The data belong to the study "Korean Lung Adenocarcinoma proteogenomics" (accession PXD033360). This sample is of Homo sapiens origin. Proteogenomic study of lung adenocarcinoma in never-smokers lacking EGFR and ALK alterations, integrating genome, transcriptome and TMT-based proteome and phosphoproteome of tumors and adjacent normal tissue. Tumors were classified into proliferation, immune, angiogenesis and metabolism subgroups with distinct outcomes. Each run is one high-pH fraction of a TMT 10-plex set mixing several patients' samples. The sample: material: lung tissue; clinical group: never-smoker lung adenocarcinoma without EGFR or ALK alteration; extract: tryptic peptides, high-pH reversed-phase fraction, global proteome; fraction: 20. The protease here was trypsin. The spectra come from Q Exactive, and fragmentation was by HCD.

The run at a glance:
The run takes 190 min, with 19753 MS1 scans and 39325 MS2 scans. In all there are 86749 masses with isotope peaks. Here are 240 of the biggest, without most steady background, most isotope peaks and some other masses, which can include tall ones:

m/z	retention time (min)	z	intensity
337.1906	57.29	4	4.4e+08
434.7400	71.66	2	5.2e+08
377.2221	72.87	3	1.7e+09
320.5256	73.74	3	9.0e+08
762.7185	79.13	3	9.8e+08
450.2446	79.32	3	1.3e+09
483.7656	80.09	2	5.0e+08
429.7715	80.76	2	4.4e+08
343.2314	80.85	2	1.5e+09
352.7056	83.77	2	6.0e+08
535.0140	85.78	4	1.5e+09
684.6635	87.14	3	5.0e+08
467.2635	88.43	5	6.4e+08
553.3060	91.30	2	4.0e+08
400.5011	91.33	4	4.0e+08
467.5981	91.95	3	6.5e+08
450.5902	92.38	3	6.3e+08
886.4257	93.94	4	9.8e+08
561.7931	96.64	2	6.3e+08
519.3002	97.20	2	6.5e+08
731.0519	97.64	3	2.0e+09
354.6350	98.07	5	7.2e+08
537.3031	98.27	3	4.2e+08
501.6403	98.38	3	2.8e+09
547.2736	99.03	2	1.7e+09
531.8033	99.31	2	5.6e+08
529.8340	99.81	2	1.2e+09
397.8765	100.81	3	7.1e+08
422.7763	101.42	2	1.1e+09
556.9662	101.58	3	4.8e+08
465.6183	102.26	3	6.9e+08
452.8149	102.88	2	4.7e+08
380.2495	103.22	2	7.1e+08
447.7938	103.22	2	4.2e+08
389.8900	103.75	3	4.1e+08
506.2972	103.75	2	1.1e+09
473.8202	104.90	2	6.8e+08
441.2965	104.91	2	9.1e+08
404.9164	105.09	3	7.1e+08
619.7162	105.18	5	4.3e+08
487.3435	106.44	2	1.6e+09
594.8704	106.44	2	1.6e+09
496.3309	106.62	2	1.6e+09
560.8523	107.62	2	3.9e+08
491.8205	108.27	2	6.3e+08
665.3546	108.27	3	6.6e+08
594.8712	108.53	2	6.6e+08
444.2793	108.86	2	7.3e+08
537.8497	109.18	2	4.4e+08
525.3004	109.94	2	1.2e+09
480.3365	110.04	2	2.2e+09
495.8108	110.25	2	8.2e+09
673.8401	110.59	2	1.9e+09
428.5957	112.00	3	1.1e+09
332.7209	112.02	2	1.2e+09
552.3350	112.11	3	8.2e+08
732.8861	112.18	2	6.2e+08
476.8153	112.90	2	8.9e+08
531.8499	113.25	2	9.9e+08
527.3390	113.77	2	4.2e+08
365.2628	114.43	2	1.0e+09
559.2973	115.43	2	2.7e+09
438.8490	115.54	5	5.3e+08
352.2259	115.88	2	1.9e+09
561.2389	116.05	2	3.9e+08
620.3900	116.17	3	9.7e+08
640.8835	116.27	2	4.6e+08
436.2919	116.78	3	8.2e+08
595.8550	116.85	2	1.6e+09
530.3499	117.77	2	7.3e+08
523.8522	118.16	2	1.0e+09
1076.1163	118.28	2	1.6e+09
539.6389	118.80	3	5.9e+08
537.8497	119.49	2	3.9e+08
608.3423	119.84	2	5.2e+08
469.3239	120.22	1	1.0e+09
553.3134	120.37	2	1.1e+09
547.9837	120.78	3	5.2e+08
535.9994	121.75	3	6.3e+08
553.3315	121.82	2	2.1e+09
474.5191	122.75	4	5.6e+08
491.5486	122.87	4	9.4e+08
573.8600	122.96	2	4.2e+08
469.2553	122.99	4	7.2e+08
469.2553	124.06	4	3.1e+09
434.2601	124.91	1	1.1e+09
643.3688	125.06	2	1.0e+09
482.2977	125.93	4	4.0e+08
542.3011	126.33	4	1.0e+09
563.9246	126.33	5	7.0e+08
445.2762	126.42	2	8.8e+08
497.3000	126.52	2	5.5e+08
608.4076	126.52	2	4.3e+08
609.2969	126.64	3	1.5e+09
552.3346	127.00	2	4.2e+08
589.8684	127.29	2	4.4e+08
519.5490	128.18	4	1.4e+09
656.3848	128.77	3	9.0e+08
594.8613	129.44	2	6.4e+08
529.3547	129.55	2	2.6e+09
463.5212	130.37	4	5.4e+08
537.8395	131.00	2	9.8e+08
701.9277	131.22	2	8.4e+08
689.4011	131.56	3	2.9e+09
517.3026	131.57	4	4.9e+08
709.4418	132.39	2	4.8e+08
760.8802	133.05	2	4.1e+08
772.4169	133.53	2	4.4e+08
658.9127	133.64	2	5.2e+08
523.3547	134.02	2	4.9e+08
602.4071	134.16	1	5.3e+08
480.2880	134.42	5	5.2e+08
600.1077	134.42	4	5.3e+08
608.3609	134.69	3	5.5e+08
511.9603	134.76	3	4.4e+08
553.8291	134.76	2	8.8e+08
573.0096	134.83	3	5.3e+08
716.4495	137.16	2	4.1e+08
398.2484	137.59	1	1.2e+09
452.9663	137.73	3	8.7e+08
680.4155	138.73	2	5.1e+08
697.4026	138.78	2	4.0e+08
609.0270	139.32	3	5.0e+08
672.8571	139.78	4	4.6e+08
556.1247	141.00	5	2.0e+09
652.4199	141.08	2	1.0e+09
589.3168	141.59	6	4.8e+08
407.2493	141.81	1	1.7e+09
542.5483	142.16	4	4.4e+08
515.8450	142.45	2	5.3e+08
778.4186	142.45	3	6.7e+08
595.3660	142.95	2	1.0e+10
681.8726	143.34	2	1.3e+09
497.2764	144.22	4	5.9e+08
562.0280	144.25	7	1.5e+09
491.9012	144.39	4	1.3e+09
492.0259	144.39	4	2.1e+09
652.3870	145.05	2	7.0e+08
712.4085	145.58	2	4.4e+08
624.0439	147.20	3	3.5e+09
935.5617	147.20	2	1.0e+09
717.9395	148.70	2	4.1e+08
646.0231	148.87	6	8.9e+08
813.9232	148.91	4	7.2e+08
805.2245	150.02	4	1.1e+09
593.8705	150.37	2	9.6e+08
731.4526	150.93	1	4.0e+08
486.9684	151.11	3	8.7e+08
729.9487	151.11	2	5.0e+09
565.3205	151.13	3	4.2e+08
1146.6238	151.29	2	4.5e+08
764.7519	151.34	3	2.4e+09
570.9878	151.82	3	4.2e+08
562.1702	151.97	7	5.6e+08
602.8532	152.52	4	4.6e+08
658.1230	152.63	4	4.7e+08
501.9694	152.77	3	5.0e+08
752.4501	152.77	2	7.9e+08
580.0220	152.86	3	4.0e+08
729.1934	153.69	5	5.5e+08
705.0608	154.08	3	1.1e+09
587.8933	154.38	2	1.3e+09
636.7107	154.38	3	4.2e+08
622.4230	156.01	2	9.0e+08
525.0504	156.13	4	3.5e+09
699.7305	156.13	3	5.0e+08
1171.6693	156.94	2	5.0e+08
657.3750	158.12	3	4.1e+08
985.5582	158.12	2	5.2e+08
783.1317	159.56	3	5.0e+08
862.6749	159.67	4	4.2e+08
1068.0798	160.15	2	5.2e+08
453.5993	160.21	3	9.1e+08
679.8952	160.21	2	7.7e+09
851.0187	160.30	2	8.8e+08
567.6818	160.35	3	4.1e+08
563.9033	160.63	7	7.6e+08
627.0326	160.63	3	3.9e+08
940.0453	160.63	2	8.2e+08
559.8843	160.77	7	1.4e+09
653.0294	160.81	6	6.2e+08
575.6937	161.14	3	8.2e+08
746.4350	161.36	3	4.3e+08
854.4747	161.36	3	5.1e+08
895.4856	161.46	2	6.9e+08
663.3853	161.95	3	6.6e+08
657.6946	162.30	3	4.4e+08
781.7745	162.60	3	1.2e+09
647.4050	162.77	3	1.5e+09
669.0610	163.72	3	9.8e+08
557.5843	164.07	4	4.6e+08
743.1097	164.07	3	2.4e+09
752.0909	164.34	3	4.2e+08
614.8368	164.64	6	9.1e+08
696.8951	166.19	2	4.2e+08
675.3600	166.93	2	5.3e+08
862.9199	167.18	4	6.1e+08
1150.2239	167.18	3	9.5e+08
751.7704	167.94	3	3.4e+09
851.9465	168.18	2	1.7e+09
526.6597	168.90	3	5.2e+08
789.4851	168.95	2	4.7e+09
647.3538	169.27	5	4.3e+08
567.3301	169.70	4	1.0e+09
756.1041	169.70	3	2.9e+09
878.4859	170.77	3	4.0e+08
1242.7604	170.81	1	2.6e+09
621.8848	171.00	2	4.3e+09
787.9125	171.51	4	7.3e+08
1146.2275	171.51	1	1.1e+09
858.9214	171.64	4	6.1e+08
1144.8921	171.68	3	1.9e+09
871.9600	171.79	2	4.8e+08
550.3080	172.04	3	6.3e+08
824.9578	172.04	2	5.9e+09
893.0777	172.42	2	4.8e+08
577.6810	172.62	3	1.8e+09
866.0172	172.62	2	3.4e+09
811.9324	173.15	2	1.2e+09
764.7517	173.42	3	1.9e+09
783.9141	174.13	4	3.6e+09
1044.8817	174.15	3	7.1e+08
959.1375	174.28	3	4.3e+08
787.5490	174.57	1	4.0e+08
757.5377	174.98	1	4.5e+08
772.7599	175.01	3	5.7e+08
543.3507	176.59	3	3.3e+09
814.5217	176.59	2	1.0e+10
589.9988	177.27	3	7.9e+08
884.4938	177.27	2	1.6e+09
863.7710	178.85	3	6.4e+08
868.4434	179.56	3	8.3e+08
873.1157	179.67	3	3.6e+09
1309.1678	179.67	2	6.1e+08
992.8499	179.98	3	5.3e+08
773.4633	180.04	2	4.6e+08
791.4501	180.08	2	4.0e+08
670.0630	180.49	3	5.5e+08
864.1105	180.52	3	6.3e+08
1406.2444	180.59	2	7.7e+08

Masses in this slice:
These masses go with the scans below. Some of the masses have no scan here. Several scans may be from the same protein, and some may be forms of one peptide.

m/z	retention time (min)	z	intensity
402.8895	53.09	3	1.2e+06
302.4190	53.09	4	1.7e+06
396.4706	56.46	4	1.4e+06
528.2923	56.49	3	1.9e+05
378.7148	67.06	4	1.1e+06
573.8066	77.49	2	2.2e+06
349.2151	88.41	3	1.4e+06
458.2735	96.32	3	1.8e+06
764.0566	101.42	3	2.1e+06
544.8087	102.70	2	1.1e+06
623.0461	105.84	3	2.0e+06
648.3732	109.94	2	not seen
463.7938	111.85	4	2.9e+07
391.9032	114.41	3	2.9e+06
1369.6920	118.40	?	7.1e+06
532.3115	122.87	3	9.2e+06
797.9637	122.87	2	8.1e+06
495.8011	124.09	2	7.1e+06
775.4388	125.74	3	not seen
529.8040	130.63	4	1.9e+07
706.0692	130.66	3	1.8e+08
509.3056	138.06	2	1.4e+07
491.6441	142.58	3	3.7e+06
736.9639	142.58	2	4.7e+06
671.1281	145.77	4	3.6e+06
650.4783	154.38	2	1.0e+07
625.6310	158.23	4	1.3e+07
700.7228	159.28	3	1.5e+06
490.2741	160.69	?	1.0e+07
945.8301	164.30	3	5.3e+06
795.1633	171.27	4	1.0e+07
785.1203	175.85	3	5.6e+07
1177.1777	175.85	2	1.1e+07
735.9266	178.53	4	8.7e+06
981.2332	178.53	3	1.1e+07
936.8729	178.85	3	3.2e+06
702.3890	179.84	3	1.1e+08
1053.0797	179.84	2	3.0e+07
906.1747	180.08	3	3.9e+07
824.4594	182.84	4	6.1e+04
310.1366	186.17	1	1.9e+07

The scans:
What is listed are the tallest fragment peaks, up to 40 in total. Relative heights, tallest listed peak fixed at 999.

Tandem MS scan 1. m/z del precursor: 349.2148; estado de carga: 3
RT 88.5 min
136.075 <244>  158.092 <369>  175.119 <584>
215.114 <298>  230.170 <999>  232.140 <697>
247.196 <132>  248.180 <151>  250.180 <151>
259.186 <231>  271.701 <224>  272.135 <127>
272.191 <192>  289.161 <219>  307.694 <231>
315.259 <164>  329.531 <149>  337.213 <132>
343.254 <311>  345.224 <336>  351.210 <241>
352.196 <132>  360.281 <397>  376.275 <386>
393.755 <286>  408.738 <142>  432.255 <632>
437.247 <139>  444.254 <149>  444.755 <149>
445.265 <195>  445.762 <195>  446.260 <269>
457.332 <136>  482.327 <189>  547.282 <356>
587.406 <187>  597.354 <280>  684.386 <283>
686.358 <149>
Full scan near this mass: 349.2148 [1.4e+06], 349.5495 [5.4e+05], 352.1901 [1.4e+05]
Proposed sequence: (tmt)-LRDSLGR (very high)
Peak assignments:
158.092  y1-NH3
175.119  y1
215.114  y2-NH3
230.170  cleaved tag
232.140  y2
250.180  b2++
272.135  int(RD)
307.694  b3++
315.259  a1
343.254  b1
345.224  y3
351.210  b4++
352.196  y6++
432.255  y4
482.327  b2-NH3
547.282  y5
597.354  b3-NH3
684.386  b4-NH3
686.358  y6-NH3

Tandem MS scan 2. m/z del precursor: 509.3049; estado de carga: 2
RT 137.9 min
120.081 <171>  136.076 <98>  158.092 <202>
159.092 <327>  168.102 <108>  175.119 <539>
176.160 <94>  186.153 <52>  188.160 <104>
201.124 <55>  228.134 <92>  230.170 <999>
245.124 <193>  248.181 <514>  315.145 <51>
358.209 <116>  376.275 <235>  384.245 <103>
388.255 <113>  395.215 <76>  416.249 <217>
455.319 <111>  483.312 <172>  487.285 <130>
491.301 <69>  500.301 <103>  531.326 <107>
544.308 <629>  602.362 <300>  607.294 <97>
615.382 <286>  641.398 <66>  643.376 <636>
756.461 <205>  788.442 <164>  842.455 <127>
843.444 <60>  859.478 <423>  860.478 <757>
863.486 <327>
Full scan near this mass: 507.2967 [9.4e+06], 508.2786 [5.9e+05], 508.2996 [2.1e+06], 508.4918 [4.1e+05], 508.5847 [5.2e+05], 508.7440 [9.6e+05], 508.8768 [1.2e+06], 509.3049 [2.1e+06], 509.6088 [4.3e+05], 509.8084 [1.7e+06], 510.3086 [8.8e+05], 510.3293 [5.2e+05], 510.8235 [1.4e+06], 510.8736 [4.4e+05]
Proposed sequence: (tmt)-WAGVLSR (very high)
Peak assignments:
158.092  y1-NH3
159.092  imm. W
175.119  y1
201.124  int(LS)
228.134  int(AGV)
230.170  cleaved tag
245.124  y2-NH3
358.209  y3-NH3
388.255  a1
416.249  b1
487.285  b2
500.301  parent-H2O++
531.326  y5
544.308  b3
602.362  y6
615.382  a4
643.376  b4
756.461  b5

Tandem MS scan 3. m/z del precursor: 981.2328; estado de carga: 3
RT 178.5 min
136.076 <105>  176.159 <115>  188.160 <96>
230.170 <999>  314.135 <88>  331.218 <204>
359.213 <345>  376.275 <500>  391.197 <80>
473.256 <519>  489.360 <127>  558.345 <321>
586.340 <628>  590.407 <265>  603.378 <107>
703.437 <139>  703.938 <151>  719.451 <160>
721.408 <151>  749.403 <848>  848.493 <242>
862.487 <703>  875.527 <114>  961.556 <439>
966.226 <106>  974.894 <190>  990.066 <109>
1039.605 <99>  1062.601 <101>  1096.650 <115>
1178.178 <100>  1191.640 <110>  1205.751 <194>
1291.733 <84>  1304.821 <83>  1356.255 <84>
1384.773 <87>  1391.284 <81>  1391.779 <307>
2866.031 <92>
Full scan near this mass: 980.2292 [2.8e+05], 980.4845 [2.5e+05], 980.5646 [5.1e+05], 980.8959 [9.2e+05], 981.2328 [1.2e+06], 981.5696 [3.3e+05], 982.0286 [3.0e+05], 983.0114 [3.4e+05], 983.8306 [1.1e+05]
Proposed sequence: (tmt)-ENLYLVTETLETVK(tmt)EETLK(tmt) as its M+2 isotope (very high)
Peak assignments:
136.076  imm. Y
230.170  cleaved tag
331.218  a1
359.213  b1
376.275  y1
391.197  int(NLY)
473.256  b2
489.360  y2
558.345  a3
586.340  b3
590.407  y3
603.378  y6++
703.437  y8++
703.938  y8++ iso1
719.451  y4
721.408  a4
749.403  b4
848.493  y5
862.487  b5
961.556  b6
974.894  parent-NH3+++
990.066  y13++
1039.605  y14++
1062.601  b7
1191.640  b8
1205.751  y6
1304.821  y7

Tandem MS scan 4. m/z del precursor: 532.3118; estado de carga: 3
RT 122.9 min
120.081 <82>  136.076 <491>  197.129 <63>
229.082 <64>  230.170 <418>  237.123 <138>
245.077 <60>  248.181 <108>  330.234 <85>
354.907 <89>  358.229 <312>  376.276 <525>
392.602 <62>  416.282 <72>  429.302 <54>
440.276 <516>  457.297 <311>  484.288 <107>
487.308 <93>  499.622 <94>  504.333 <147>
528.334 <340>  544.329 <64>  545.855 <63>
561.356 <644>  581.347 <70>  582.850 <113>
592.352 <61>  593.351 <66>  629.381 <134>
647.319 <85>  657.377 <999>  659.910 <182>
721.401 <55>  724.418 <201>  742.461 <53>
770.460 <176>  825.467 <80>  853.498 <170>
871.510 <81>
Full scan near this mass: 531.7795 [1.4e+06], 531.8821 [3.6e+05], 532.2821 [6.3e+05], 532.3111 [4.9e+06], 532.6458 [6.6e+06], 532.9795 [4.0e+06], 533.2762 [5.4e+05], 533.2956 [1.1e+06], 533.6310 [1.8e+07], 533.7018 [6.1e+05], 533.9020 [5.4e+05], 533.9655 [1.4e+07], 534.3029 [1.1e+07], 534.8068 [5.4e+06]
Proposed sequence: (tmt)-QVAEITYGQK(tmt) (very high)
Peak assignments:
136.076  imm. Y
230.170  cleaved tag
330.234  a1
358.229  b1
376.276  y1
429.302  a2
457.297  b2
487.308  y2-NH3
504.333  y2
528.334  b3
544.329  y3-NH3
561.356  y3
629.381  a4
657.377  b4
724.418  y4
742.461  a5
770.460  b5
825.467  y5
853.498  b6-H2O
871.510  b6

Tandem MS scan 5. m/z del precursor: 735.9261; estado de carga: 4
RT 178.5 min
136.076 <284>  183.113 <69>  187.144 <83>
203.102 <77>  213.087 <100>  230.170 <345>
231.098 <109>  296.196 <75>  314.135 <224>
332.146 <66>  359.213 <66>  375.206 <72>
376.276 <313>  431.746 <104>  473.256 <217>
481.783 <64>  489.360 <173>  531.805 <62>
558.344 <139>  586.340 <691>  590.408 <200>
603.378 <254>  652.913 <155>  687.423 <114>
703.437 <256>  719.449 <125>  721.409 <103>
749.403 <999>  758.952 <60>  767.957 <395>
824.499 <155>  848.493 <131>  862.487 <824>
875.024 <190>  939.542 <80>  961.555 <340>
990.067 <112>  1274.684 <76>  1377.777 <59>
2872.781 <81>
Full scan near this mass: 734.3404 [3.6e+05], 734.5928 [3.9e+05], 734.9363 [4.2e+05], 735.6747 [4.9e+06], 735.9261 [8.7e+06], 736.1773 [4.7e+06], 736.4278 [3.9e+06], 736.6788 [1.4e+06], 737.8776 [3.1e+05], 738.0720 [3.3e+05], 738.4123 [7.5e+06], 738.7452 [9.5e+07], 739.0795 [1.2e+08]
Proposed sequence: (tmt)-ENLYLVTETLETVK(tmt)EETLK(tmt) as its M+1 isotope (very high)
Peak assignments:
136.076  imm. Y
203.102  int(TE-CO)
213.087  int(TE-H2O)
230.170  cleaved tag
231.098  int(TE)
314.135  int(TET-H2O)
332.146  int(TET)
359.213  b1
376.276  y1
473.256  b2
489.360  y2
558.344  a3
586.340  b3
590.408  y3
603.378  y6++
652.913  y7++
687.423  int(ETVK(tmt))
703.437  y8++
719.449  y4
721.409  a4
749.403  b4
758.952  y9-H2O++
767.957  y9++
824.499  y10++
848.493  y5
862.487  b5
875.024  y11++
939.542  y12++
961.555  b6
990.067  y13++
1274.684  b9-H2O

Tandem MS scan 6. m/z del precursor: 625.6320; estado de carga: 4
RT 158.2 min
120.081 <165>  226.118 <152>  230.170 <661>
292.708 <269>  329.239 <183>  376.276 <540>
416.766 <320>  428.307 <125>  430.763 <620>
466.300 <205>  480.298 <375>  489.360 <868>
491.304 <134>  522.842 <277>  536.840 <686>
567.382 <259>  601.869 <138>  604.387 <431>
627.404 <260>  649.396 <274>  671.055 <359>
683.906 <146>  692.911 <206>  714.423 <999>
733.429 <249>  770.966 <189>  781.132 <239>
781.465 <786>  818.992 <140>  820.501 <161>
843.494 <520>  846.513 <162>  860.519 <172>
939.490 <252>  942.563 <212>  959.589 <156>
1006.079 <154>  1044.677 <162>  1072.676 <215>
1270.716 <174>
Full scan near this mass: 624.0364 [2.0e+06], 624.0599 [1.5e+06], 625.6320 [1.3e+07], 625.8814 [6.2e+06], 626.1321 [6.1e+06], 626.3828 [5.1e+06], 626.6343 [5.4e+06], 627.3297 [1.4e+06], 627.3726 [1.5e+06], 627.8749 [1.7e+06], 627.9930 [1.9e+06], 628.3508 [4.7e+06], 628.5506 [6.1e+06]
Proposed sequence: (tmt)-VVRFEVIPQSIRLEDLK(tmt) (very high)
Peak assignments:
120.081  imm. F
226.118  int(PQ)
230.170  cleaved tag
292.708  b3++
329.239  b1
376.276  y1
428.307  b2
430.763  b5++
480.298  b6++
489.360  y2
536.840  b7++
567.382  b3-NH3
601.869  y8++
604.387  y3
649.396  b9++
671.055  b15+++
683.906  b10-H2O++
692.911  b10++
714.423  y10++
733.429  y4
770.966  y11++
818.992  b12-NH3++
820.501  y12++
843.494  b5-NH3
846.513  y5
860.519  b5
942.563  b6-NH3
959.589  b6
1006.079  b15++
1044.677  a7
1072.676  b7

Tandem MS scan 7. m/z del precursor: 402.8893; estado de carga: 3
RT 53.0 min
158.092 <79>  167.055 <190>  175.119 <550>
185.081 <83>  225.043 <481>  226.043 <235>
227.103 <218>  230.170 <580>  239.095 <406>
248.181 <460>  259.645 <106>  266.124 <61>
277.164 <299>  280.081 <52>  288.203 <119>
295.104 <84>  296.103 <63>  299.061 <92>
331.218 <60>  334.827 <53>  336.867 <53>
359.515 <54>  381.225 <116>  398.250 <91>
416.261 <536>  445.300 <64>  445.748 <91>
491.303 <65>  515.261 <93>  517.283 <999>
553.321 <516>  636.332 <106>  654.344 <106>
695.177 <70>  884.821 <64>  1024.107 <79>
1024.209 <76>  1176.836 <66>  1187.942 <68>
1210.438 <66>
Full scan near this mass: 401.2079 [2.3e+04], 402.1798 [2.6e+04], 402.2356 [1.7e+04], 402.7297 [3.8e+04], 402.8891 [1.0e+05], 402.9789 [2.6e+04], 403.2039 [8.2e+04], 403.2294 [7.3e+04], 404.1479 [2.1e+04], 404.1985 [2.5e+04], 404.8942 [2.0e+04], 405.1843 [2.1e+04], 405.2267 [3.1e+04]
Proposed sequence: (tmt)-TADHHQLR (very high)
Peak assignments:
158.092  y1-NH3
175.119  y1
230.170  cleaved tag
266.124  int(HQ)
277.164  y4++
288.203  y2
331.218  b1
398.250  y3-H2O
416.261  y3
517.283  b3
553.321  y4
636.332  b4-H2O
654.344  b4

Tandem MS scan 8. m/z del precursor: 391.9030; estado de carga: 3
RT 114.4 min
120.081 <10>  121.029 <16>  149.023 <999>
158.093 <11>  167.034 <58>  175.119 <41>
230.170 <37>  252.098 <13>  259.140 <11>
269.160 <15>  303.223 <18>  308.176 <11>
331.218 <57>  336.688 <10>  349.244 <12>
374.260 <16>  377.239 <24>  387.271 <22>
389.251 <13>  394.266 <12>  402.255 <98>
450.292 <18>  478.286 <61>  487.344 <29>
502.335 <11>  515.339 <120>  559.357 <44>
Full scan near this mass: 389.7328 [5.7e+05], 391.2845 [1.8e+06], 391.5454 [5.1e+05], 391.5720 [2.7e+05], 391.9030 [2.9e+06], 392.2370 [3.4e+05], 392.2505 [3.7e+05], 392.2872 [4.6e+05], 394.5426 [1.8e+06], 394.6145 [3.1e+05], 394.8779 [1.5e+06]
Proposed sequence: (tmt)-TFHGLLTR (very high)
Peak assignments:
120.081  imm. F
158.093  y1-NH3
175.119  y1
230.170  cleaved tag
259.140  y2-NH3
303.223  a1
308.176  b3++
331.218  b1
336.688  b4++
389.251  y3
450.292  a2
478.286  b2
502.335  y4
559.357  y5

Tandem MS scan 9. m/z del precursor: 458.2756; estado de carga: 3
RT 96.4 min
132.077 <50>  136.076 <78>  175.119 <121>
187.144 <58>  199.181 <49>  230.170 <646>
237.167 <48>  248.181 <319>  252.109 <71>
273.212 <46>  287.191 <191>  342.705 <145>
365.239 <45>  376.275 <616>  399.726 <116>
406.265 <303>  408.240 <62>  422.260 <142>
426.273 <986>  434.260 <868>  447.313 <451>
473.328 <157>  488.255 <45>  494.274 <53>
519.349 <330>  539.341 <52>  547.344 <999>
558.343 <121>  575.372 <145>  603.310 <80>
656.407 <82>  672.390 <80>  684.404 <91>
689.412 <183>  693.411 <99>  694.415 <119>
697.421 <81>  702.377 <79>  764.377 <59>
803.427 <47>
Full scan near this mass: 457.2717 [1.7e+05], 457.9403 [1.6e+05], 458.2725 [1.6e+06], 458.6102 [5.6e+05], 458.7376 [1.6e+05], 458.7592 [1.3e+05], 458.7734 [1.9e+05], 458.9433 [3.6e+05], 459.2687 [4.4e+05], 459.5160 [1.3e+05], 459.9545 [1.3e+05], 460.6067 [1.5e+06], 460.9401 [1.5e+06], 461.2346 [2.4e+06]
Proposed sequence: (tmt)-GFLHNQAK(tmt) (very high)
Peak assignments:
230.170  cleaved tag
252.109  int(HN)
287.191  b1
342.705  b4++
376.275  y1
399.726  b5++
406.265  a2
434.260  b2
447.313  y2
519.349  a3
547.344  b3
558.343  y3-NH3
575.372  y3
656.407  a4
672.390  y4-NH3
684.404  b4
689.412  y4

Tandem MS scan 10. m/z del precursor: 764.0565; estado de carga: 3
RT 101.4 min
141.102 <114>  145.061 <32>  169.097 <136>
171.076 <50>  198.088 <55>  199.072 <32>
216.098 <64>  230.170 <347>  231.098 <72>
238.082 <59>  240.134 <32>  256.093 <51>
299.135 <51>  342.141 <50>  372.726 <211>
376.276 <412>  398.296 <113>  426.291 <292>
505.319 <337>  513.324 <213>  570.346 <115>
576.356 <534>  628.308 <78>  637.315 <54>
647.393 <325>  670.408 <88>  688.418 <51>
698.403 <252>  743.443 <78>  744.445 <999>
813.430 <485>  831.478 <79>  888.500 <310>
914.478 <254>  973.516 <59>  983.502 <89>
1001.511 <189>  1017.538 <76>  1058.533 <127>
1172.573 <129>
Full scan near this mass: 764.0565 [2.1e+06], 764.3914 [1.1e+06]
Proposed sequence: (tmt)-PVSGQDTSGNTEGSPAAEK(tmt) (very high)
Peak assignments:
141.102  int(PA-CO)
145.061  int(SG)
169.097  int(PA)
198.088  int(NT-H2O)
216.098  int(NT)
230.170  cleaved tag
231.098  int(TE)
240.134  int(PAA)
372.726  y5++
376.276  y1
398.296  a2
426.291  b2
505.319  y2
513.324  b3
570.346  b4
576.356  y3
647.393  y4
670.408  a5
698.403  b5
744.445  y5
813.430  b6
831.478  y6
888.500  y7
914.478  b7
973.516  a8
983.502  b8-H2O
1001.511  b8
1017.538  y8
1058.533  b9
1172.573  b10

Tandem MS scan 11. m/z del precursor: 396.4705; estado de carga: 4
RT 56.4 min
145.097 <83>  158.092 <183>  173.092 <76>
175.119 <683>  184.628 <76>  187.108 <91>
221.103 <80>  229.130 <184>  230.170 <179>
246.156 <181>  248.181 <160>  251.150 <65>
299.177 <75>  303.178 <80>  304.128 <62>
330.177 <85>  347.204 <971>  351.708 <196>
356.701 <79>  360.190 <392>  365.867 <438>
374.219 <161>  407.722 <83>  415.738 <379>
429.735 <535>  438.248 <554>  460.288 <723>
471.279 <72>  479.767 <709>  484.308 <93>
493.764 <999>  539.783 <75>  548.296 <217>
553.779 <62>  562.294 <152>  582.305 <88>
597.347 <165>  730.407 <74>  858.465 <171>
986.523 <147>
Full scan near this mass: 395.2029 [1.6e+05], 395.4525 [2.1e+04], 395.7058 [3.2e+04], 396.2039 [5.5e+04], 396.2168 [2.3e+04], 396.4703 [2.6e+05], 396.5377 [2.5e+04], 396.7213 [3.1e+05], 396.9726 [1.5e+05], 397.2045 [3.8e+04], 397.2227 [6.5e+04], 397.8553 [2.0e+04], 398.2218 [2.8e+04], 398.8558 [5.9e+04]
Proposed sequence: (tmt)-RENTQQHITAR (very high)
Peak assignments:
145.097  int(TA-CO)
158.092  y1-NH3
173.092  int(TA)
175.119  y1
229.130  y2-NH3
230.170  cleaved tag
246.156  y2
251.150  int(HI)
299.177  y5++
330.177  y3-NH3
347.204  y3
356.701  b4-H2O++
429.735  b5++
460.288  y4
493.764  b6++
553.779  b7-NH3++
562.294  b7++
597.347  y5
730.407  b4
858.465  b5
986.523  b6

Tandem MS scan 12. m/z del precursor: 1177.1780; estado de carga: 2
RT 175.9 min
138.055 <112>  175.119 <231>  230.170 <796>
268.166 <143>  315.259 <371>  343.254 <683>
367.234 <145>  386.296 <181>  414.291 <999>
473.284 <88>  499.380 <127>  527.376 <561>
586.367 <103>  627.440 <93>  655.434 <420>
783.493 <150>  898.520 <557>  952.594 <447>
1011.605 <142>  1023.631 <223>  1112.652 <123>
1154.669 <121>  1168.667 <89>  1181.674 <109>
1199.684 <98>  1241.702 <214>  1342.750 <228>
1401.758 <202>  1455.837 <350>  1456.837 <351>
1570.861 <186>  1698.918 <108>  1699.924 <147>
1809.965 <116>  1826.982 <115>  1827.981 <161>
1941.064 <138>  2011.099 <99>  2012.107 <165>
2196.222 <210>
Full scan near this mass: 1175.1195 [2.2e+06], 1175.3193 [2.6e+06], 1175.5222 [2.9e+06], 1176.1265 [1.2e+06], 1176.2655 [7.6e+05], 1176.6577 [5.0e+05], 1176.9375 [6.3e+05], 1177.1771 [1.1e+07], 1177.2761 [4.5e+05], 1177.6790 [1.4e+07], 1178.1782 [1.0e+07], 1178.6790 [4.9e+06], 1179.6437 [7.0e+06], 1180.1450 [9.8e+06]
Proposed sequence: (tmt)-LALQQDLTSMAPGLVIQAVR (very high)
Peak assignments:
175.119  y1
230.170  cleaved tag
268.166  int(PGL)
315.259  a1
343.254  b1
367.234  int(PGLV)
386.296  a2
414.291  b2
473.284  y4
499.380  a3
527.376  b3
586.367  y5
627.440  a4
655.434  b4
783.493  b5
898.520  b6
952.594  y9
1011.605  b7
1023.631  y10
1112.652  b8
1154.669  y11
1168.667  parent-NH3++
1181.674  b9-H2O
1199.684  b9
1241.702  y12
1342.750  y13
1401.758  b11
1455.837  y14
1456.837  y14 iso1
1570.861  y15
1698.918  y16
1699.924  y16 iso1
1809.965  y17-NH3
1826.982  y17
1827.981  y17 iso1
2011.099  y19
2012.107  y19 iso1

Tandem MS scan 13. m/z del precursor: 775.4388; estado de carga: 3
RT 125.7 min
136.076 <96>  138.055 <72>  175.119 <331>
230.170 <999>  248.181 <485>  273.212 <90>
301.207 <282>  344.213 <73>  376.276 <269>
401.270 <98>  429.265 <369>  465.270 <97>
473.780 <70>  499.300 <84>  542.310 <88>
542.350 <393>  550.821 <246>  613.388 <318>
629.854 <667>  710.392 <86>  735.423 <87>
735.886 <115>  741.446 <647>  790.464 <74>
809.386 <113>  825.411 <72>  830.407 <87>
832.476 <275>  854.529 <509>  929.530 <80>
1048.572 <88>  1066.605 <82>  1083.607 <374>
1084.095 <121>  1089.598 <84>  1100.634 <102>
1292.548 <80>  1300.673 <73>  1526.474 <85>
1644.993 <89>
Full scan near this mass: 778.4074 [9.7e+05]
Proposed sequence: (tmt)-AQLAQLPDSAPGPPPRPQVR (very high)
Peak assignments:
175.119  y1
230.170  cleaved tag
273.212  a1
301.207  b1
401.270  a2
429.265  b2
465.270  y8-NH3++
473.780  y8++
499.300  y4
542.310  y10-NH3++
542.350  b3
550.821  y10++
613.388  b4
629.854  y12++
735.423  y6-NH3
741.446  b5
832.476  y7-NH3
854.529  b6
929.530  y8-NH3
1066.605  b8
1083.607  y10-NH3
1100.634  y10

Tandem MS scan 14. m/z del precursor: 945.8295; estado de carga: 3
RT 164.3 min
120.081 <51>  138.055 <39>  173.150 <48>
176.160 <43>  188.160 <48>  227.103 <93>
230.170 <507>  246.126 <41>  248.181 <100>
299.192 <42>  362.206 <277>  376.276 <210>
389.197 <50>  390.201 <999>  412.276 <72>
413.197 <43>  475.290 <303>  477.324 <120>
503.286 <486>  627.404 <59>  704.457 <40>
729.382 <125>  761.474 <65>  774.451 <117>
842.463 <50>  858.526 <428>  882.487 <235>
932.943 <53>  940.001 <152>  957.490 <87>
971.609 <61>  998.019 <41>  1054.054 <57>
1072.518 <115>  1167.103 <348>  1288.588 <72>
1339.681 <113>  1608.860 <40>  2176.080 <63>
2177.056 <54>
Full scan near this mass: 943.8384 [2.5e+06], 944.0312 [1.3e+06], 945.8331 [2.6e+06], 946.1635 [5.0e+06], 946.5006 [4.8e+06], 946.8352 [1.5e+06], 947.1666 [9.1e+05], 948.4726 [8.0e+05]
Proposed sequence: (tmt)-C(cam)IPEIDDSEFC(cam)IRIPGGGITK(tmt) (very high)
Peak assignments:
120.081  imm. F
227.103  int(PE)
230.170  cleaved tag
362.206  a1
376.276  y1
390.201  b1
475.290  a2
477.324  y2
503.286  b2
704.457  y5
729.382  b4
761.474  y6
774.451  y12++
842.463  b5
858.526  y7
882.487  y14++
932.943  b13++
940.001  y15++
957.490  b6
971.609  y8
1054.054  y17++
1072.518  b7
1167.103  y19++
1288.588  b9

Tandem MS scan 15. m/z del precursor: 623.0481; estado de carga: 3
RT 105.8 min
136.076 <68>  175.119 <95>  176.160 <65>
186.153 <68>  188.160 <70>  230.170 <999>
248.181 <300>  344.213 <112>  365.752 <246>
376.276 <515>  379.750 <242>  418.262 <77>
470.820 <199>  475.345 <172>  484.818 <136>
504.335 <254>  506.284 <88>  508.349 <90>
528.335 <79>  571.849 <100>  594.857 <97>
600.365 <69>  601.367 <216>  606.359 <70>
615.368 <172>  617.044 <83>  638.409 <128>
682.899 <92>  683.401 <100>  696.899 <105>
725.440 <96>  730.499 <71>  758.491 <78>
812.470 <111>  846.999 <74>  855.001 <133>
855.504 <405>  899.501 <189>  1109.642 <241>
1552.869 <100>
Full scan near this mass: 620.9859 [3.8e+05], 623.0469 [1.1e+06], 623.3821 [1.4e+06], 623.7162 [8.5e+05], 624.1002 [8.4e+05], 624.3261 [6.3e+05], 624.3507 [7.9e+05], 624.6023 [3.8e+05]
Proposed sequence: (tmt)-NGK(tmt)PISSSYVK(tmt) (very high)
Peak assignments:
136.076  imm. Y
230.170  cleaved tag
344.213  b1
376.276  y1
379.750  b3++
475.345  y2
484.818  b5++
528.335  b6++
571.849  b7++
606.359  b8-H2O++
615.368  b8++
617.044  parent-H2O+++
638.409  y3
696.899  b9++
725.440  y4
730.499  a3
758.491  b3
812.470  y5
899.501  y6
1109.642  y8

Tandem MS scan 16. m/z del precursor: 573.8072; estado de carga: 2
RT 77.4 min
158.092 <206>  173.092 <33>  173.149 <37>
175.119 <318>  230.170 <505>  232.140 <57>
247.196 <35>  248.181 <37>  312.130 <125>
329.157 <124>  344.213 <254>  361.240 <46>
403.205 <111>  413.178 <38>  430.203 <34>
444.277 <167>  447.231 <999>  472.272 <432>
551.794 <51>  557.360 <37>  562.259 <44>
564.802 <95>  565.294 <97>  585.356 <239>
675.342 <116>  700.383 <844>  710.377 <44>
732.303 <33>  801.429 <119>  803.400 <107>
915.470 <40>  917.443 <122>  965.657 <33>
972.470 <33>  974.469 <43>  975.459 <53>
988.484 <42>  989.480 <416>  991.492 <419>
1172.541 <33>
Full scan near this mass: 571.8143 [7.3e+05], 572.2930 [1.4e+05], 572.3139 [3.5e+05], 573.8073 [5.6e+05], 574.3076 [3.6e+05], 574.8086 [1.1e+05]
Proposed sequence: (tmt)-NQLDTNGR (very high)
Peak assignments:
158.092  y1-NH3
175.119  y1
230.170  cleaved tag
232.140  y2
329.157  y3-NH3
344.213  b1
430.203  y4-NH3
444.277  a2
447.231  y4
472.272  b2
557.360  a3
562.259  y5
564.802  parent-H2O++
565.294  parent-NH3++
585.356  b3
675.342  y6
700.383  b4
801.429  b5
803.400  y7
915.470  b6

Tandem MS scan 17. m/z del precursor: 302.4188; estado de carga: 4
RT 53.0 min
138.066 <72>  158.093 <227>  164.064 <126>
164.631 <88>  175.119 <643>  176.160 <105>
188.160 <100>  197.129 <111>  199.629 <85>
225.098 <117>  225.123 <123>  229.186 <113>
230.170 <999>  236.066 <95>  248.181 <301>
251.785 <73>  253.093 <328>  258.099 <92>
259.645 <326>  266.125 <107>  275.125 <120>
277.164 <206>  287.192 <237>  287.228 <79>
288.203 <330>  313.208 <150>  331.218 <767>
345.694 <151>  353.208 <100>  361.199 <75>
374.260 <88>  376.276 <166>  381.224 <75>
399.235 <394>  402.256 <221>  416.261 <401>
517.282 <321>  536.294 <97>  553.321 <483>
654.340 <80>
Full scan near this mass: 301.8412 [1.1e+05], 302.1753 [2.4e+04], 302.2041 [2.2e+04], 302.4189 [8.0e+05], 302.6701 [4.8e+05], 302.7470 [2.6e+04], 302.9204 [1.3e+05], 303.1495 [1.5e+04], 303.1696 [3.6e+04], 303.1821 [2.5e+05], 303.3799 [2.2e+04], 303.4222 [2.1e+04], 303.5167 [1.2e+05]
The same neutral mass as scan 7, in a different charge state and at about the same time. The peaks in common include that scan's b1, b3, b4, y1, y2, y3, y4 and y4++.
Proposed sequence: (tmt)-TADHHQLR (very high)
Peak assignments:
158.093  y1-NH3
175.119  y1
225.098  int(DH-CO)
230.170  cleaved tag
253.093  int(DH)
266.125  int(HQ)
275.125  int(HH)
277.164  y4++
288.203  y2
331.218  b1
345.694  y5++
374.260  a2
399.235  y3-NH3
402.256  b2
416.261  y3
517.282  b3
536.294  y4-NH3
553.321  y4
654.340  b4

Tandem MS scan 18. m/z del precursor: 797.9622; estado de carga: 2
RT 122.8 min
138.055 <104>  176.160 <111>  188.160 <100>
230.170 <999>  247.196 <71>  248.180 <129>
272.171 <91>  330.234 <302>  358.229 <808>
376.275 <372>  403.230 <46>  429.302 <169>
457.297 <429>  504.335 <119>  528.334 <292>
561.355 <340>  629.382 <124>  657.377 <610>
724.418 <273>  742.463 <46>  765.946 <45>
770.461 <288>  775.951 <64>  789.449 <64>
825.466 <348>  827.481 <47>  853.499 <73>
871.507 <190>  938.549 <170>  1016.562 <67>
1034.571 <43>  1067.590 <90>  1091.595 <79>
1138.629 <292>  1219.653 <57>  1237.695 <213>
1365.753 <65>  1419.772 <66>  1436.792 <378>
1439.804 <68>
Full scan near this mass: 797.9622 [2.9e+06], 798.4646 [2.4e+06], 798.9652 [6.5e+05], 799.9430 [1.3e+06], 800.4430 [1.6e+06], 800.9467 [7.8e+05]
Same neutral mass as scan 4, in a different charge state and at about the same time. The peaks in common include scan 4's b4, b5, b6, y1, y2, y3, y4 and y5.
Proposed sequence: (tmt)-QVAEITYGQK(tmt) (very high)
Peak assignments:
230.170  cleaved tag
330.234  a1
358.229  b1
376.275  y1
429.302  a2
457.297  b2
504.335  y2
528.334  b3
561.355  y3
629.382  a4
657.377  b4
724.418  y4
742.463  a5
770.461  b5
789.449  parent-NH3++
825.466  y5
853.499  b6-H2O
871.507  b6
938.549  y6
1016.562  b7-H2O
1034.571  b7
1067.590  y7
1091.595  b8
1138.629  y8
1219.653  b9
1237.695  y9

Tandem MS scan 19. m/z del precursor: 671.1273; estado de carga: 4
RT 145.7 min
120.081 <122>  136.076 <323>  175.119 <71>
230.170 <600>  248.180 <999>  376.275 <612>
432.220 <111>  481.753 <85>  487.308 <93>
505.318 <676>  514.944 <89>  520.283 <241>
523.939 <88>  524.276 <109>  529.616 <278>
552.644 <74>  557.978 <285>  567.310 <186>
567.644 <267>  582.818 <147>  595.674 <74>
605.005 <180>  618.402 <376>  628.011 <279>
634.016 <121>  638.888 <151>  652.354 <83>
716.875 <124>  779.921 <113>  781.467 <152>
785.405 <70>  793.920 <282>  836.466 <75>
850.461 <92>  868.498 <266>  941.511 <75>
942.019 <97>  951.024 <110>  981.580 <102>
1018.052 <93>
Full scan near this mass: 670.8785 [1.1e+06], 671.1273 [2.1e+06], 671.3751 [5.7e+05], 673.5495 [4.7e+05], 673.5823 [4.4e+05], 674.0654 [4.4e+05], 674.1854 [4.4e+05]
Proposed sequence: unidentified

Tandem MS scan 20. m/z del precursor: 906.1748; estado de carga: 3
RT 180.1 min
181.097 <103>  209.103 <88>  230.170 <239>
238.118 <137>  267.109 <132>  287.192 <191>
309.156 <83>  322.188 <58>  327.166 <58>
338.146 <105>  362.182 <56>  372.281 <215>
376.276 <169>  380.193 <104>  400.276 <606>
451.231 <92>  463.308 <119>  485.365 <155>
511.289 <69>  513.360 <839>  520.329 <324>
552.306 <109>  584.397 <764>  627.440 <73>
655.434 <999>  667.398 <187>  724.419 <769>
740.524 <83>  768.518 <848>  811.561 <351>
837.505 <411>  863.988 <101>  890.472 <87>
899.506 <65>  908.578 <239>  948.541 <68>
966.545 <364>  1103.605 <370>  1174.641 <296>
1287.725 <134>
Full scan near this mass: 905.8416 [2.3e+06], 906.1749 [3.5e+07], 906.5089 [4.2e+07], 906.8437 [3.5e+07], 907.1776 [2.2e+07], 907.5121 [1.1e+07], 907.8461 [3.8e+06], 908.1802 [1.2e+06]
Proposed sequence: (tmt)-GLIAAIC(triox)AGPTALLAHEIGFGSK(tmt) (high)
Peak assignments:
209.103  int(AH)
230.170  cleaved tag
267.109  int(HE)
287.192  b1
322.188  int(LAH)
327.166  int(AGPT)
338.146  int(AHE)
362.182  int(HEI-H2O)
372.281  a2
376.276  y1
380.193  int(HEI)
400.276  b2
451.231  int(LAHE)
463.308  y2
485.365  a3
513.360  b3
520.329  y3
552.306  y8++
584.397  b4
627.440  a5
655.434  b5
667.398  y4
724.419  y5
740.524  a6
768.518  b6
837.505  y6
863.988  y15++
899.506  y16++
948.541  y7-H2O
966.545  y7
1103.605  y8
1174.641  y9
1287.725  y10

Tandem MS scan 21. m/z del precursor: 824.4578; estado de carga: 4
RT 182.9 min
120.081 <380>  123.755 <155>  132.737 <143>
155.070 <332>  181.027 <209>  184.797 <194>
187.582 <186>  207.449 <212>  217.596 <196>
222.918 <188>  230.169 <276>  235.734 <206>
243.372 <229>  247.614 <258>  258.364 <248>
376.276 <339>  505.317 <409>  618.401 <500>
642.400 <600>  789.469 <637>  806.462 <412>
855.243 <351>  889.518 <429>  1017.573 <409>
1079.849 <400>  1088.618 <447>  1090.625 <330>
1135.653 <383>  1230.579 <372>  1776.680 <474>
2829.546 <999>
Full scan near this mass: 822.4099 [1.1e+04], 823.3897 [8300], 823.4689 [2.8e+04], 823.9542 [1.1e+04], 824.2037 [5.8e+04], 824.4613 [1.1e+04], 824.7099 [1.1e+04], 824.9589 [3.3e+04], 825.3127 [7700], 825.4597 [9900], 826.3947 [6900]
Proposed sequence: (tmt)-AILDFLDALLELSEEQQFVAEALEK(tmt) as its M+2 isotope (high)
Peak assignments:
120.081  imm. F
230.169  cleaved tag
376.276  y1
505.317  y2
618.401  y3
642.400  b4
789.469  b5
889.518  y6
1017.573  b7
1088.618  b8
1135.653  y8

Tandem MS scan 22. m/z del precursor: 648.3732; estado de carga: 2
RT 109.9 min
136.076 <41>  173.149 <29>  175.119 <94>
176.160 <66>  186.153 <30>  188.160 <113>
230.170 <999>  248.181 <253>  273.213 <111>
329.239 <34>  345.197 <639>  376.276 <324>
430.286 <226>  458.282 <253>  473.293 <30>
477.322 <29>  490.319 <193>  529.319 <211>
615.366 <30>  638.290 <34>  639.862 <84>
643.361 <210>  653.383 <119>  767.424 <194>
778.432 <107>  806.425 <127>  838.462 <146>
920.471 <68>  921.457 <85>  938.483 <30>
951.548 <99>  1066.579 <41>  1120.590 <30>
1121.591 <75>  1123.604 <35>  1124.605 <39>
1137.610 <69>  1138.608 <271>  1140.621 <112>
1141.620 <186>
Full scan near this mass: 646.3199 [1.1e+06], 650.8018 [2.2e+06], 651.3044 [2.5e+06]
Proposed sequence: (tmt)-DIANYNK(tmt) (very high)
Peak assignments:
136.076  imm. Y
230.170  cleaved tag
345.197  b1
376.276  y1
430.286  a2
458.282  b2
473.293  y2-NH3
490.319  y2
529.319  b3
615.366  a4
639.862  parent-NH3++
643.361  b4
653.383  y3
767.424  y4
778.432  a5
806.425  b5
838.462  y5
920.471  b6
951.548  y6

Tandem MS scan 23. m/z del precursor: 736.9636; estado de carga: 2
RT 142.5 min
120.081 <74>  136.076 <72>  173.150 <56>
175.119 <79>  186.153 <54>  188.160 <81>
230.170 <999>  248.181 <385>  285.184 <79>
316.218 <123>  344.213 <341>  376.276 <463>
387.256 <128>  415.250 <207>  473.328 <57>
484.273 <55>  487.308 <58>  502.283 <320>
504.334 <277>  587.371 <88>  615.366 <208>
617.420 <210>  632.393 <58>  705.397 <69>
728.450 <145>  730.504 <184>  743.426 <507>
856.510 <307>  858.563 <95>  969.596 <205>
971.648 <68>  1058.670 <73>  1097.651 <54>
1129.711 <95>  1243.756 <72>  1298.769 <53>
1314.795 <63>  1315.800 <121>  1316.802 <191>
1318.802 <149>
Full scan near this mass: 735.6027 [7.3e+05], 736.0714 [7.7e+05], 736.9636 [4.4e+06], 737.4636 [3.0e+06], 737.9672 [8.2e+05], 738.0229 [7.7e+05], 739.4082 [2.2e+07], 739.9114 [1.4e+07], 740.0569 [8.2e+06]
Proposed sequence: (tmt)-NASLQLLQK(tmt) (very high)
Peak assignments:
230.170  cleaved tag
316.218  a1
344.213  b1
376.276  y1
387.256  a2
415.250  b2
484.273  b3-H2O
487.308  y2-NH3
502.283  b3
504.334  y2
587.371  a4
615.366  b4
617.420  y3
728.450  parent-NH3++
730.504  y4
743.426  b5
856.510  b6
858.563  y5
969.596  b7
971.648  y6
1058.670  y7
1097.651  b8
1129.711  y8

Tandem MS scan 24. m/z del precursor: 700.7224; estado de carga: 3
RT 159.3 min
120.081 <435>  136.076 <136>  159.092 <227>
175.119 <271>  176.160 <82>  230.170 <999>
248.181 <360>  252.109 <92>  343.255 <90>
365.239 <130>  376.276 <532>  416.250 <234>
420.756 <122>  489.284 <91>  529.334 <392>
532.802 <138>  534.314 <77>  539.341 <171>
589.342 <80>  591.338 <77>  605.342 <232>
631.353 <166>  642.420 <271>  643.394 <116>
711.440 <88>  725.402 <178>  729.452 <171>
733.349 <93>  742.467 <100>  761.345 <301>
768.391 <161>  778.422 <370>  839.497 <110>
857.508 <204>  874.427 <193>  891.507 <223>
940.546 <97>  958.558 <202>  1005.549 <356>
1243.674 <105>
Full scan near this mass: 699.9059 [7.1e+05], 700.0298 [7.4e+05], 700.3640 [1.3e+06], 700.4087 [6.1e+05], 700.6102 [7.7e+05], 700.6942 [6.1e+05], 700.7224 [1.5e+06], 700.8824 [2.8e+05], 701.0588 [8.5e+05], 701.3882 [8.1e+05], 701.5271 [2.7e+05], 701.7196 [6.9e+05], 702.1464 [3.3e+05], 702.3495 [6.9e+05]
Proposed sequence: (tmt)-WILSQTHNIFTQAGVR (very high)
Peak assignments:
120.081  imm. F
159.092  imm. W
175.119  y1
230.170  cleaved tag
252.109  int(HN)
416.250  b1
529.334  b2
631.353  y6
642.420  b3
711.440  b4-H2O
729.452  b4
778.422  y7
839.497  b5-H2O
857.508  b5
891.507  y8
940.546  b6-H2O
958.558  b6
1005.549  y9

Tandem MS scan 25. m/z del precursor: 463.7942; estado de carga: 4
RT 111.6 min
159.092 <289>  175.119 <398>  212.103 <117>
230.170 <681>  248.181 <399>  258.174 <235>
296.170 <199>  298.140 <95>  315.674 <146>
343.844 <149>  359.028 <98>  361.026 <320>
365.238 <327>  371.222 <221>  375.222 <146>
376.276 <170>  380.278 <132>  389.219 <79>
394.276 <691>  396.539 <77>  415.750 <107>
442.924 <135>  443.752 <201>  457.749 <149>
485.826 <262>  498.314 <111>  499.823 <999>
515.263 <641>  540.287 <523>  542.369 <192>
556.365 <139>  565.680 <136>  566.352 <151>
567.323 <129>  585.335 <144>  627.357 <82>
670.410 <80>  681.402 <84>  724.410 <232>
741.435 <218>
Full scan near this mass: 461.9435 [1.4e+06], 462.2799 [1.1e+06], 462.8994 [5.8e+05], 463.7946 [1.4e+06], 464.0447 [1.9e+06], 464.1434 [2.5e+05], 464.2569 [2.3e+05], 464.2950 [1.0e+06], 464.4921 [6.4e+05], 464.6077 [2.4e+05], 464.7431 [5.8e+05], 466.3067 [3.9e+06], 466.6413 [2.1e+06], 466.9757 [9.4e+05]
Proposed sequence: (tmt)-VTK(tmt)PNIPEAIRR (high)
Peak assignments:
175.119  y1
230.170  cleaved tag
258.174  y4++
298.140  int(PEA)
371.222  y6++
394.276  b3++
498.314  y4-NH3
499.823  b5++
556.365  b6++
567.323  int(PEAIR)
627.357  y5-NH3
670.410  int(TK(tmt)PN)
724.410  y6-NH3
741.435  y6

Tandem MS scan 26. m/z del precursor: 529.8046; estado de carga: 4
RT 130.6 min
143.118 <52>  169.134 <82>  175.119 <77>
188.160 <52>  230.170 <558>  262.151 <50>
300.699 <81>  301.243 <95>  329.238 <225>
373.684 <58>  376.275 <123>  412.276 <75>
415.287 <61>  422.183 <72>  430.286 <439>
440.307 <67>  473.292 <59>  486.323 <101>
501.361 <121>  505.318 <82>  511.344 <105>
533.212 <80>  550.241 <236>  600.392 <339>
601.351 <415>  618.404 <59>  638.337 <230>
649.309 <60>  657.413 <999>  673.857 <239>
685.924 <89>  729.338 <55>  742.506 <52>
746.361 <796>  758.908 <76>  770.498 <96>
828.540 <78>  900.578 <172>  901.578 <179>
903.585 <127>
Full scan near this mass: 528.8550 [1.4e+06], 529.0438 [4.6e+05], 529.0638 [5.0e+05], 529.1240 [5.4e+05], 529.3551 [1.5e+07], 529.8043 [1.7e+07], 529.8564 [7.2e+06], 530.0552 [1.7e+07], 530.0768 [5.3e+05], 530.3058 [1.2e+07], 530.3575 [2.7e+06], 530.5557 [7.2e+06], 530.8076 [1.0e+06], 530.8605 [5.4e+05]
Proposed sequence: (tmt)-VTVAGLAGK(tmt)DPVQC(cam)SR (very high)
Peak assignments:
175.119  y1
230.170  cleaved tag
262.151  y2
301.243  a1
329.238  b1
373.684  y6++
412.276  b2-H2O
415.287  int(GK(tmt))
422.183  y3
430.286  b2
473.292  int(K(tmt)D)
486.323  int(AGK(tmt))
501.361  a3
511.344  b3-H2O
533.212  y4-NH3
550.241  y4
600.392  b4
601.351  int(AGK(tmt)D)
638.337  y9++
649.309  y5
657.413  b5
673.857  y10++
685.924  b10++
729.338  y6-NH3
742.506  a6
746.361  y6
758.908  y12++
770.498  b6

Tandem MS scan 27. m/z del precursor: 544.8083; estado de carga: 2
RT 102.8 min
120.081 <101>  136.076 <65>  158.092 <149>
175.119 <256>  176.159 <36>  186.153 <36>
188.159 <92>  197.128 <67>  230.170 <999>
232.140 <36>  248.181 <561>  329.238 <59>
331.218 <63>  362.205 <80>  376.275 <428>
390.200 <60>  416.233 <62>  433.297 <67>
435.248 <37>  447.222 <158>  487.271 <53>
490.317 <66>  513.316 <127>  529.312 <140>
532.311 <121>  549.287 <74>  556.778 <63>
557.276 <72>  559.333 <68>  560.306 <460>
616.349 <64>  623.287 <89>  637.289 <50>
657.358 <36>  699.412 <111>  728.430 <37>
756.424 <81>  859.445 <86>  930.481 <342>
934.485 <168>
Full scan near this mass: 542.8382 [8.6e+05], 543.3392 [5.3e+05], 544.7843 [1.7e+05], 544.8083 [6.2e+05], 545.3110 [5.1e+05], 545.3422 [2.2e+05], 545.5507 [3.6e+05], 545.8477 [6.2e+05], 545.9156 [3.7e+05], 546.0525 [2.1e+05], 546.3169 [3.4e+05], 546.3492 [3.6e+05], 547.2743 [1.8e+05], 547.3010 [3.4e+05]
Proposed sequence: (tmt)-C(cam)GLPVTGR (very high)
Peak assignments:
158.092  y1-NH3
175.119  y1
230.170  cleaved tag
232.140  y2
362.205  a1
390.200  b1
447.222  b2
529.312  y5
532.311  a3
560.306  b3
657.358  b4
699.412  y7
728.430  a5
756.424  b5

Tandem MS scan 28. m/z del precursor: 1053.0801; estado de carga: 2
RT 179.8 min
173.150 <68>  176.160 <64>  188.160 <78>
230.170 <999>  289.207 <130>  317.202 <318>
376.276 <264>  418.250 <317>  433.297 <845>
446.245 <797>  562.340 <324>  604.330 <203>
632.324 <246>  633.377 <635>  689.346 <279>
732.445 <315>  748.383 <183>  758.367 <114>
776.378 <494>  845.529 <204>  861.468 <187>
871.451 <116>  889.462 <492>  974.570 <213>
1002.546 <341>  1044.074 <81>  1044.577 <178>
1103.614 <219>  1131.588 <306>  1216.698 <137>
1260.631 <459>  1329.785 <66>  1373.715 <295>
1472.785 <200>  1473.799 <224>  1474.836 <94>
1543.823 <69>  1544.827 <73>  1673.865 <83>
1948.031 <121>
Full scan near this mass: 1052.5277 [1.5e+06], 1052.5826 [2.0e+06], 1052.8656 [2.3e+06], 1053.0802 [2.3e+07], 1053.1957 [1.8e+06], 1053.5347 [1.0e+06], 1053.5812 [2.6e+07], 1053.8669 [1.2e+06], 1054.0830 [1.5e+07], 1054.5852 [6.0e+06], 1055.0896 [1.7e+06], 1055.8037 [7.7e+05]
Proposed sequence: (tmt)-SEWGSLLEELVAEGK(tmt) (very high)
Peak assignments:
230.170  cleaved tag
289.207  a1
317.202  b1
376.276  y1
418.250  a2
433.297  y2
446.245  b2
562.340  y3
604.330  a3
632.324  b3
633.377  y4
689.346  b4
732.445  y5
748.383  a5
758.367  b5-H2O
776.378  b5
845.529  y6
861.468  a6
871.451  b6-H2O
889.462  b6
974.570  y7
1002.546  b7
1044.074  parent-H2O++
1044.577  parent-NH3++
1103.614  y8
1131.588  b8
1216.698  y9
1260.631  b9
1329.785  y10
1373.715  b10
1472.785  b11
1473.799  b11 iso1
1543.823  b12
1544.827  b12 iso1

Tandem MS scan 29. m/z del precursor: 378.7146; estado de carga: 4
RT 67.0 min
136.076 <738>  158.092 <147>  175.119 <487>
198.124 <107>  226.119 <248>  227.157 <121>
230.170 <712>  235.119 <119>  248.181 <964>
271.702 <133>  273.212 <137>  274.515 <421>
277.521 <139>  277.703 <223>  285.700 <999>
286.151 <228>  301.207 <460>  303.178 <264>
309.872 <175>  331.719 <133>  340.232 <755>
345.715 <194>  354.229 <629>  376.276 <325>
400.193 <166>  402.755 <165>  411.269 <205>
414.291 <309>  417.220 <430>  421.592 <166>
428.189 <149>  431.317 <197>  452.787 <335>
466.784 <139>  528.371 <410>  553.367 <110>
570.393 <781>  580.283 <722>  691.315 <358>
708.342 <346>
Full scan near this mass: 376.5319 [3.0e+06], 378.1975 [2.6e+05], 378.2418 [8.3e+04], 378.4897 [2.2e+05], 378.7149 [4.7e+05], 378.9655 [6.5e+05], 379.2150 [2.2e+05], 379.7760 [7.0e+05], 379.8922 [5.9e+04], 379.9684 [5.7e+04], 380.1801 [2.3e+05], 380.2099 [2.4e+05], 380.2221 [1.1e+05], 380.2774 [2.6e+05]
Proposed sequence: (tmt)-AIRHPQYNQR (very high)
Peak assignments:
136.076  imm. Y
158.092  y1-NH3
175.119  y1
198.124  int(PQ-CO)
226.119  int(PQ)
230.170  cleaved tag
235.119  int(HP)
273.212  a1
285.700  b3++
286.151  y2-NH3
301.207  b1
303.178  y2
345.715  b4-NH3++
354.229  b4++
400.193  y3-NH3
402.755  b5++
414.291  b2
417.220  y3
466.784  b6++
553.367  b3-NH3
570.393  b3
580.283  y4
691.315  y5-NH3
708.342  y5

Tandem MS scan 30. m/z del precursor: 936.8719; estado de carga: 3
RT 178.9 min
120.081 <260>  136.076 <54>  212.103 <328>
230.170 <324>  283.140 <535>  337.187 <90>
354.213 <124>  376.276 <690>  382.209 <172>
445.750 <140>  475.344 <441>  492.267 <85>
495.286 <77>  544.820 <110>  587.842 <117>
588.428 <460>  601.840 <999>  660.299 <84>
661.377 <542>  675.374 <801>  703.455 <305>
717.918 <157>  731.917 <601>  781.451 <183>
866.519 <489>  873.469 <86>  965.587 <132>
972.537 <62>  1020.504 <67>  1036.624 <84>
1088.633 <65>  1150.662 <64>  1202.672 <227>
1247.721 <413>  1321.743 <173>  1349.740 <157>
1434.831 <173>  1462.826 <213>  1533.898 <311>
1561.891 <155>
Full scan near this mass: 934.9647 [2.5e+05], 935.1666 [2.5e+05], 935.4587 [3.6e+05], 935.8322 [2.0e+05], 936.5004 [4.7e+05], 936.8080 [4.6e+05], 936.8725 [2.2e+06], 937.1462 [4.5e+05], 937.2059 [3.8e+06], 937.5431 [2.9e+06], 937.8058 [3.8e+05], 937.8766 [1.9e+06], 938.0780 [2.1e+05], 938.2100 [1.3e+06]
Proposed sequence: (tmt)-FDRIEVVNFLVPNAVYDIVK(tmt) (very high)
Peak assignments:
120.081  imm. F
136.076  imm. Y
212.103  int(PN)
230.170  cleaved tag
283.140  int(PNA)
376.276  y1
382.209  int(VPNA)
445.750  b5++
475.344  y2
492.267  b2
495.286  b6++
544.820  b7++
588.428  y3
601.840  b8++
660.299  int(PNAVYD)
675.374  b9++
703.455  y4
731.917  b10++
781.451  b11++
866.519  y5
873.469  b5-NH3
965.587  y6
972.537  b6-NH3
1036.624  y7
1088.633  b7
1150.662  y8
1202.672  b8
1247.721  y9
1321.743  a9
1349.740  b9
1434.831  a10
1462.826  b10
1533.898  a11
1561.891  b11

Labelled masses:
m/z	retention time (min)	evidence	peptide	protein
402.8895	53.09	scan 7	(tmt)-TADHHQLR	PKP3
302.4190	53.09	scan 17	(tmt)-TADHHQLR	PKP3
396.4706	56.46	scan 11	(tmt)-RENTQQHITAR	CTSG
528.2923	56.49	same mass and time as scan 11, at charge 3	(tmt)-RENTQQHITAR	CTSG
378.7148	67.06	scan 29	(tmt)-AIRHPQYNQR	CTSG
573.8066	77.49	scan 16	(tmt)-NQLDTNGR	PCM1
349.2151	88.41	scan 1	(tmt)-LRDSLGR	ACAD9
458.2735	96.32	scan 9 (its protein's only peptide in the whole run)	(tmt)-GFLHNQAK(tmt)	APOBEC3A (rests on one peptide)
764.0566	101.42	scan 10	(tmt)-PVSGQDTSGNTEGSPAAEK(tmt)	CLCC1
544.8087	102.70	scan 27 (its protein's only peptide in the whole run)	(tmt)-C(cam)GLPVTGR	TGFB1I1 (rests on one peptide)
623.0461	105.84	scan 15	(tmt)-NGK(tmt)PISSSYVK(tmt)	PFKL
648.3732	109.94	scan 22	(tmt)-DIANYNK(tmt)	TM9SF4
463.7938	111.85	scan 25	(tmt)-VTK(tmt)PNIPEAIRR	ERLIN2
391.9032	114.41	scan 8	(tmt)-TFHGLLTR	TBC1D10C
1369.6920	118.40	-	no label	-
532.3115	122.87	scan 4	(tmt)-QVAEITYGQK(tmt)	ERLIN2
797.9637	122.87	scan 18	(tmt)-QVAEITYGQK(tmt)	ERLIN2
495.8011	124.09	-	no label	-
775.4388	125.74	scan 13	(tmt)-AQLAQLPDSAPGPPPRPQVR	TBC1D10C
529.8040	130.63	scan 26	(tmt)-VTVAGLAGK(tmt)DPVQC(cam)SR	PARK7
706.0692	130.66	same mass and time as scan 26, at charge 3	(tmt)-VTVAGLAGK(tmt)DPVQC(cam)SR	PARK7
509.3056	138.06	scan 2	(tmt)-WAGVLSR	PKP3
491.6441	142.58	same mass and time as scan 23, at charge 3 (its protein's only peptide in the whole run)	(tmt)-NASLQLLQK(tmt)	PHLDB1 (rests on one peptide)
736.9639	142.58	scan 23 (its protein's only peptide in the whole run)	(tmt)-NASLQLLQK(tmt)	PHLDB1 (rests on one peptide)
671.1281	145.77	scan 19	no label	-
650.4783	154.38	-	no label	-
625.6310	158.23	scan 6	(tmt)-VVRFEVIPQSIRLEDLK(tmt)	TM9SF4
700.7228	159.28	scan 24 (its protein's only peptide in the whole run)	(tmt)-WILSQTHNIFTQAGVR	SLC30A7 (rests on one peptide)
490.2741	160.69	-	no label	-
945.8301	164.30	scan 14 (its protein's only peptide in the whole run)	(tmt)-C(cam)IPEIDDSEFC(cam)IRIPGGGITK(tmt)	PSMG2 (rests on one peptide)
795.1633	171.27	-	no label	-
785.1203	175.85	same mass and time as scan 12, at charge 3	(tmt)-LALQQDLTSMAPGLVIQAVR	ERLIN2
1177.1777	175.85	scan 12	(tmt)-LALQQDLTSMAPGLVIQAVR	ERLIN2
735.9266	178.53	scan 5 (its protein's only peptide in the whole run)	(tmt)-ENLYLVTETLETVK(tmt)EETLK(tmt) as its M+1 isotope	GSDMB (rests on one peptide)
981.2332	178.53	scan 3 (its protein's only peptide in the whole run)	(tmt)-ENLYLVTETLETVK(tmt)EETLK(tmt) as its M+2 isotope	GSDMB (rests on one peptide)
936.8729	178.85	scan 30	(tmt)-FDRIEVVNFLVPNAVYDIVK(tmt)	ERLIN2
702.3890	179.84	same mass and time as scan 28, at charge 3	(tmt)-SEWGSLLEELVAEGK(tmt)	PFKL
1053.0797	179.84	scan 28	(tmt)-SEWGSLLEELVAEGK(tmt)	PFKL
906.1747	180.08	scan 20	(tmt)-GLIAAIC(triox)AGPTALLAHEIGFGSK(tmt)	PARK7
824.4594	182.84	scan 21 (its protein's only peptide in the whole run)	(tmt)-AILDFLDALLELSEEQQFVAEALEK(tmt) as its M+2 isotope	GSDMB (rests on one peptide)
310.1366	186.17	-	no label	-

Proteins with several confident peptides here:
- Scans 2, 7 and 17: 2 peptides of Plakophilin-3 (PKP3, Q9Y446). These scans cover residues 642-648 and 666-673 of its 797 residues.
- Scans 3, 5 and 21: 2 peptides of Gasdermin-B (GSDMB, Q8TAX9). These scans cover residues 153-171 and 333-357 of its 416 residues.
- Scans 4, 12, 18, 25 and 30: 4 peptides of Erlin-2 (ERLIN2, O94905). These scans cover residues 86-105, 150-181 and 223-232 of its 339 residues.
- Scans 6 and 22: 2 peptides of Transmembrane 9 superfamily member 4 (TM9SF4, Q92544). These scans cover residues 204-220 and 308-314 of its 642 residues.
- Scans 8 and 13: 2 peptides of Carabin (TBC1D10C, Q8IV04). These scans cover residues 348-367 and 415-422 of its 446 residues.
- Scans 11 and 29: 2 peptides of Cathepsin G (CTSG, P08311). These scans cover residues 82-92 and 94-103 of its 255 residues.
- Scans 15 and 28: 2 peptides of ATP-dependent 6-phosphofructokinase, liver type (PFKL, P17858). These scans cover residues 130-144 and 270-280 of its 780 residues.
- Scans 20 and 26: 2 peptides of Parkinson disease protein 7 (PARK7, Q99497). These scans cover residues 33-48 and 100-122 of its 189 residues.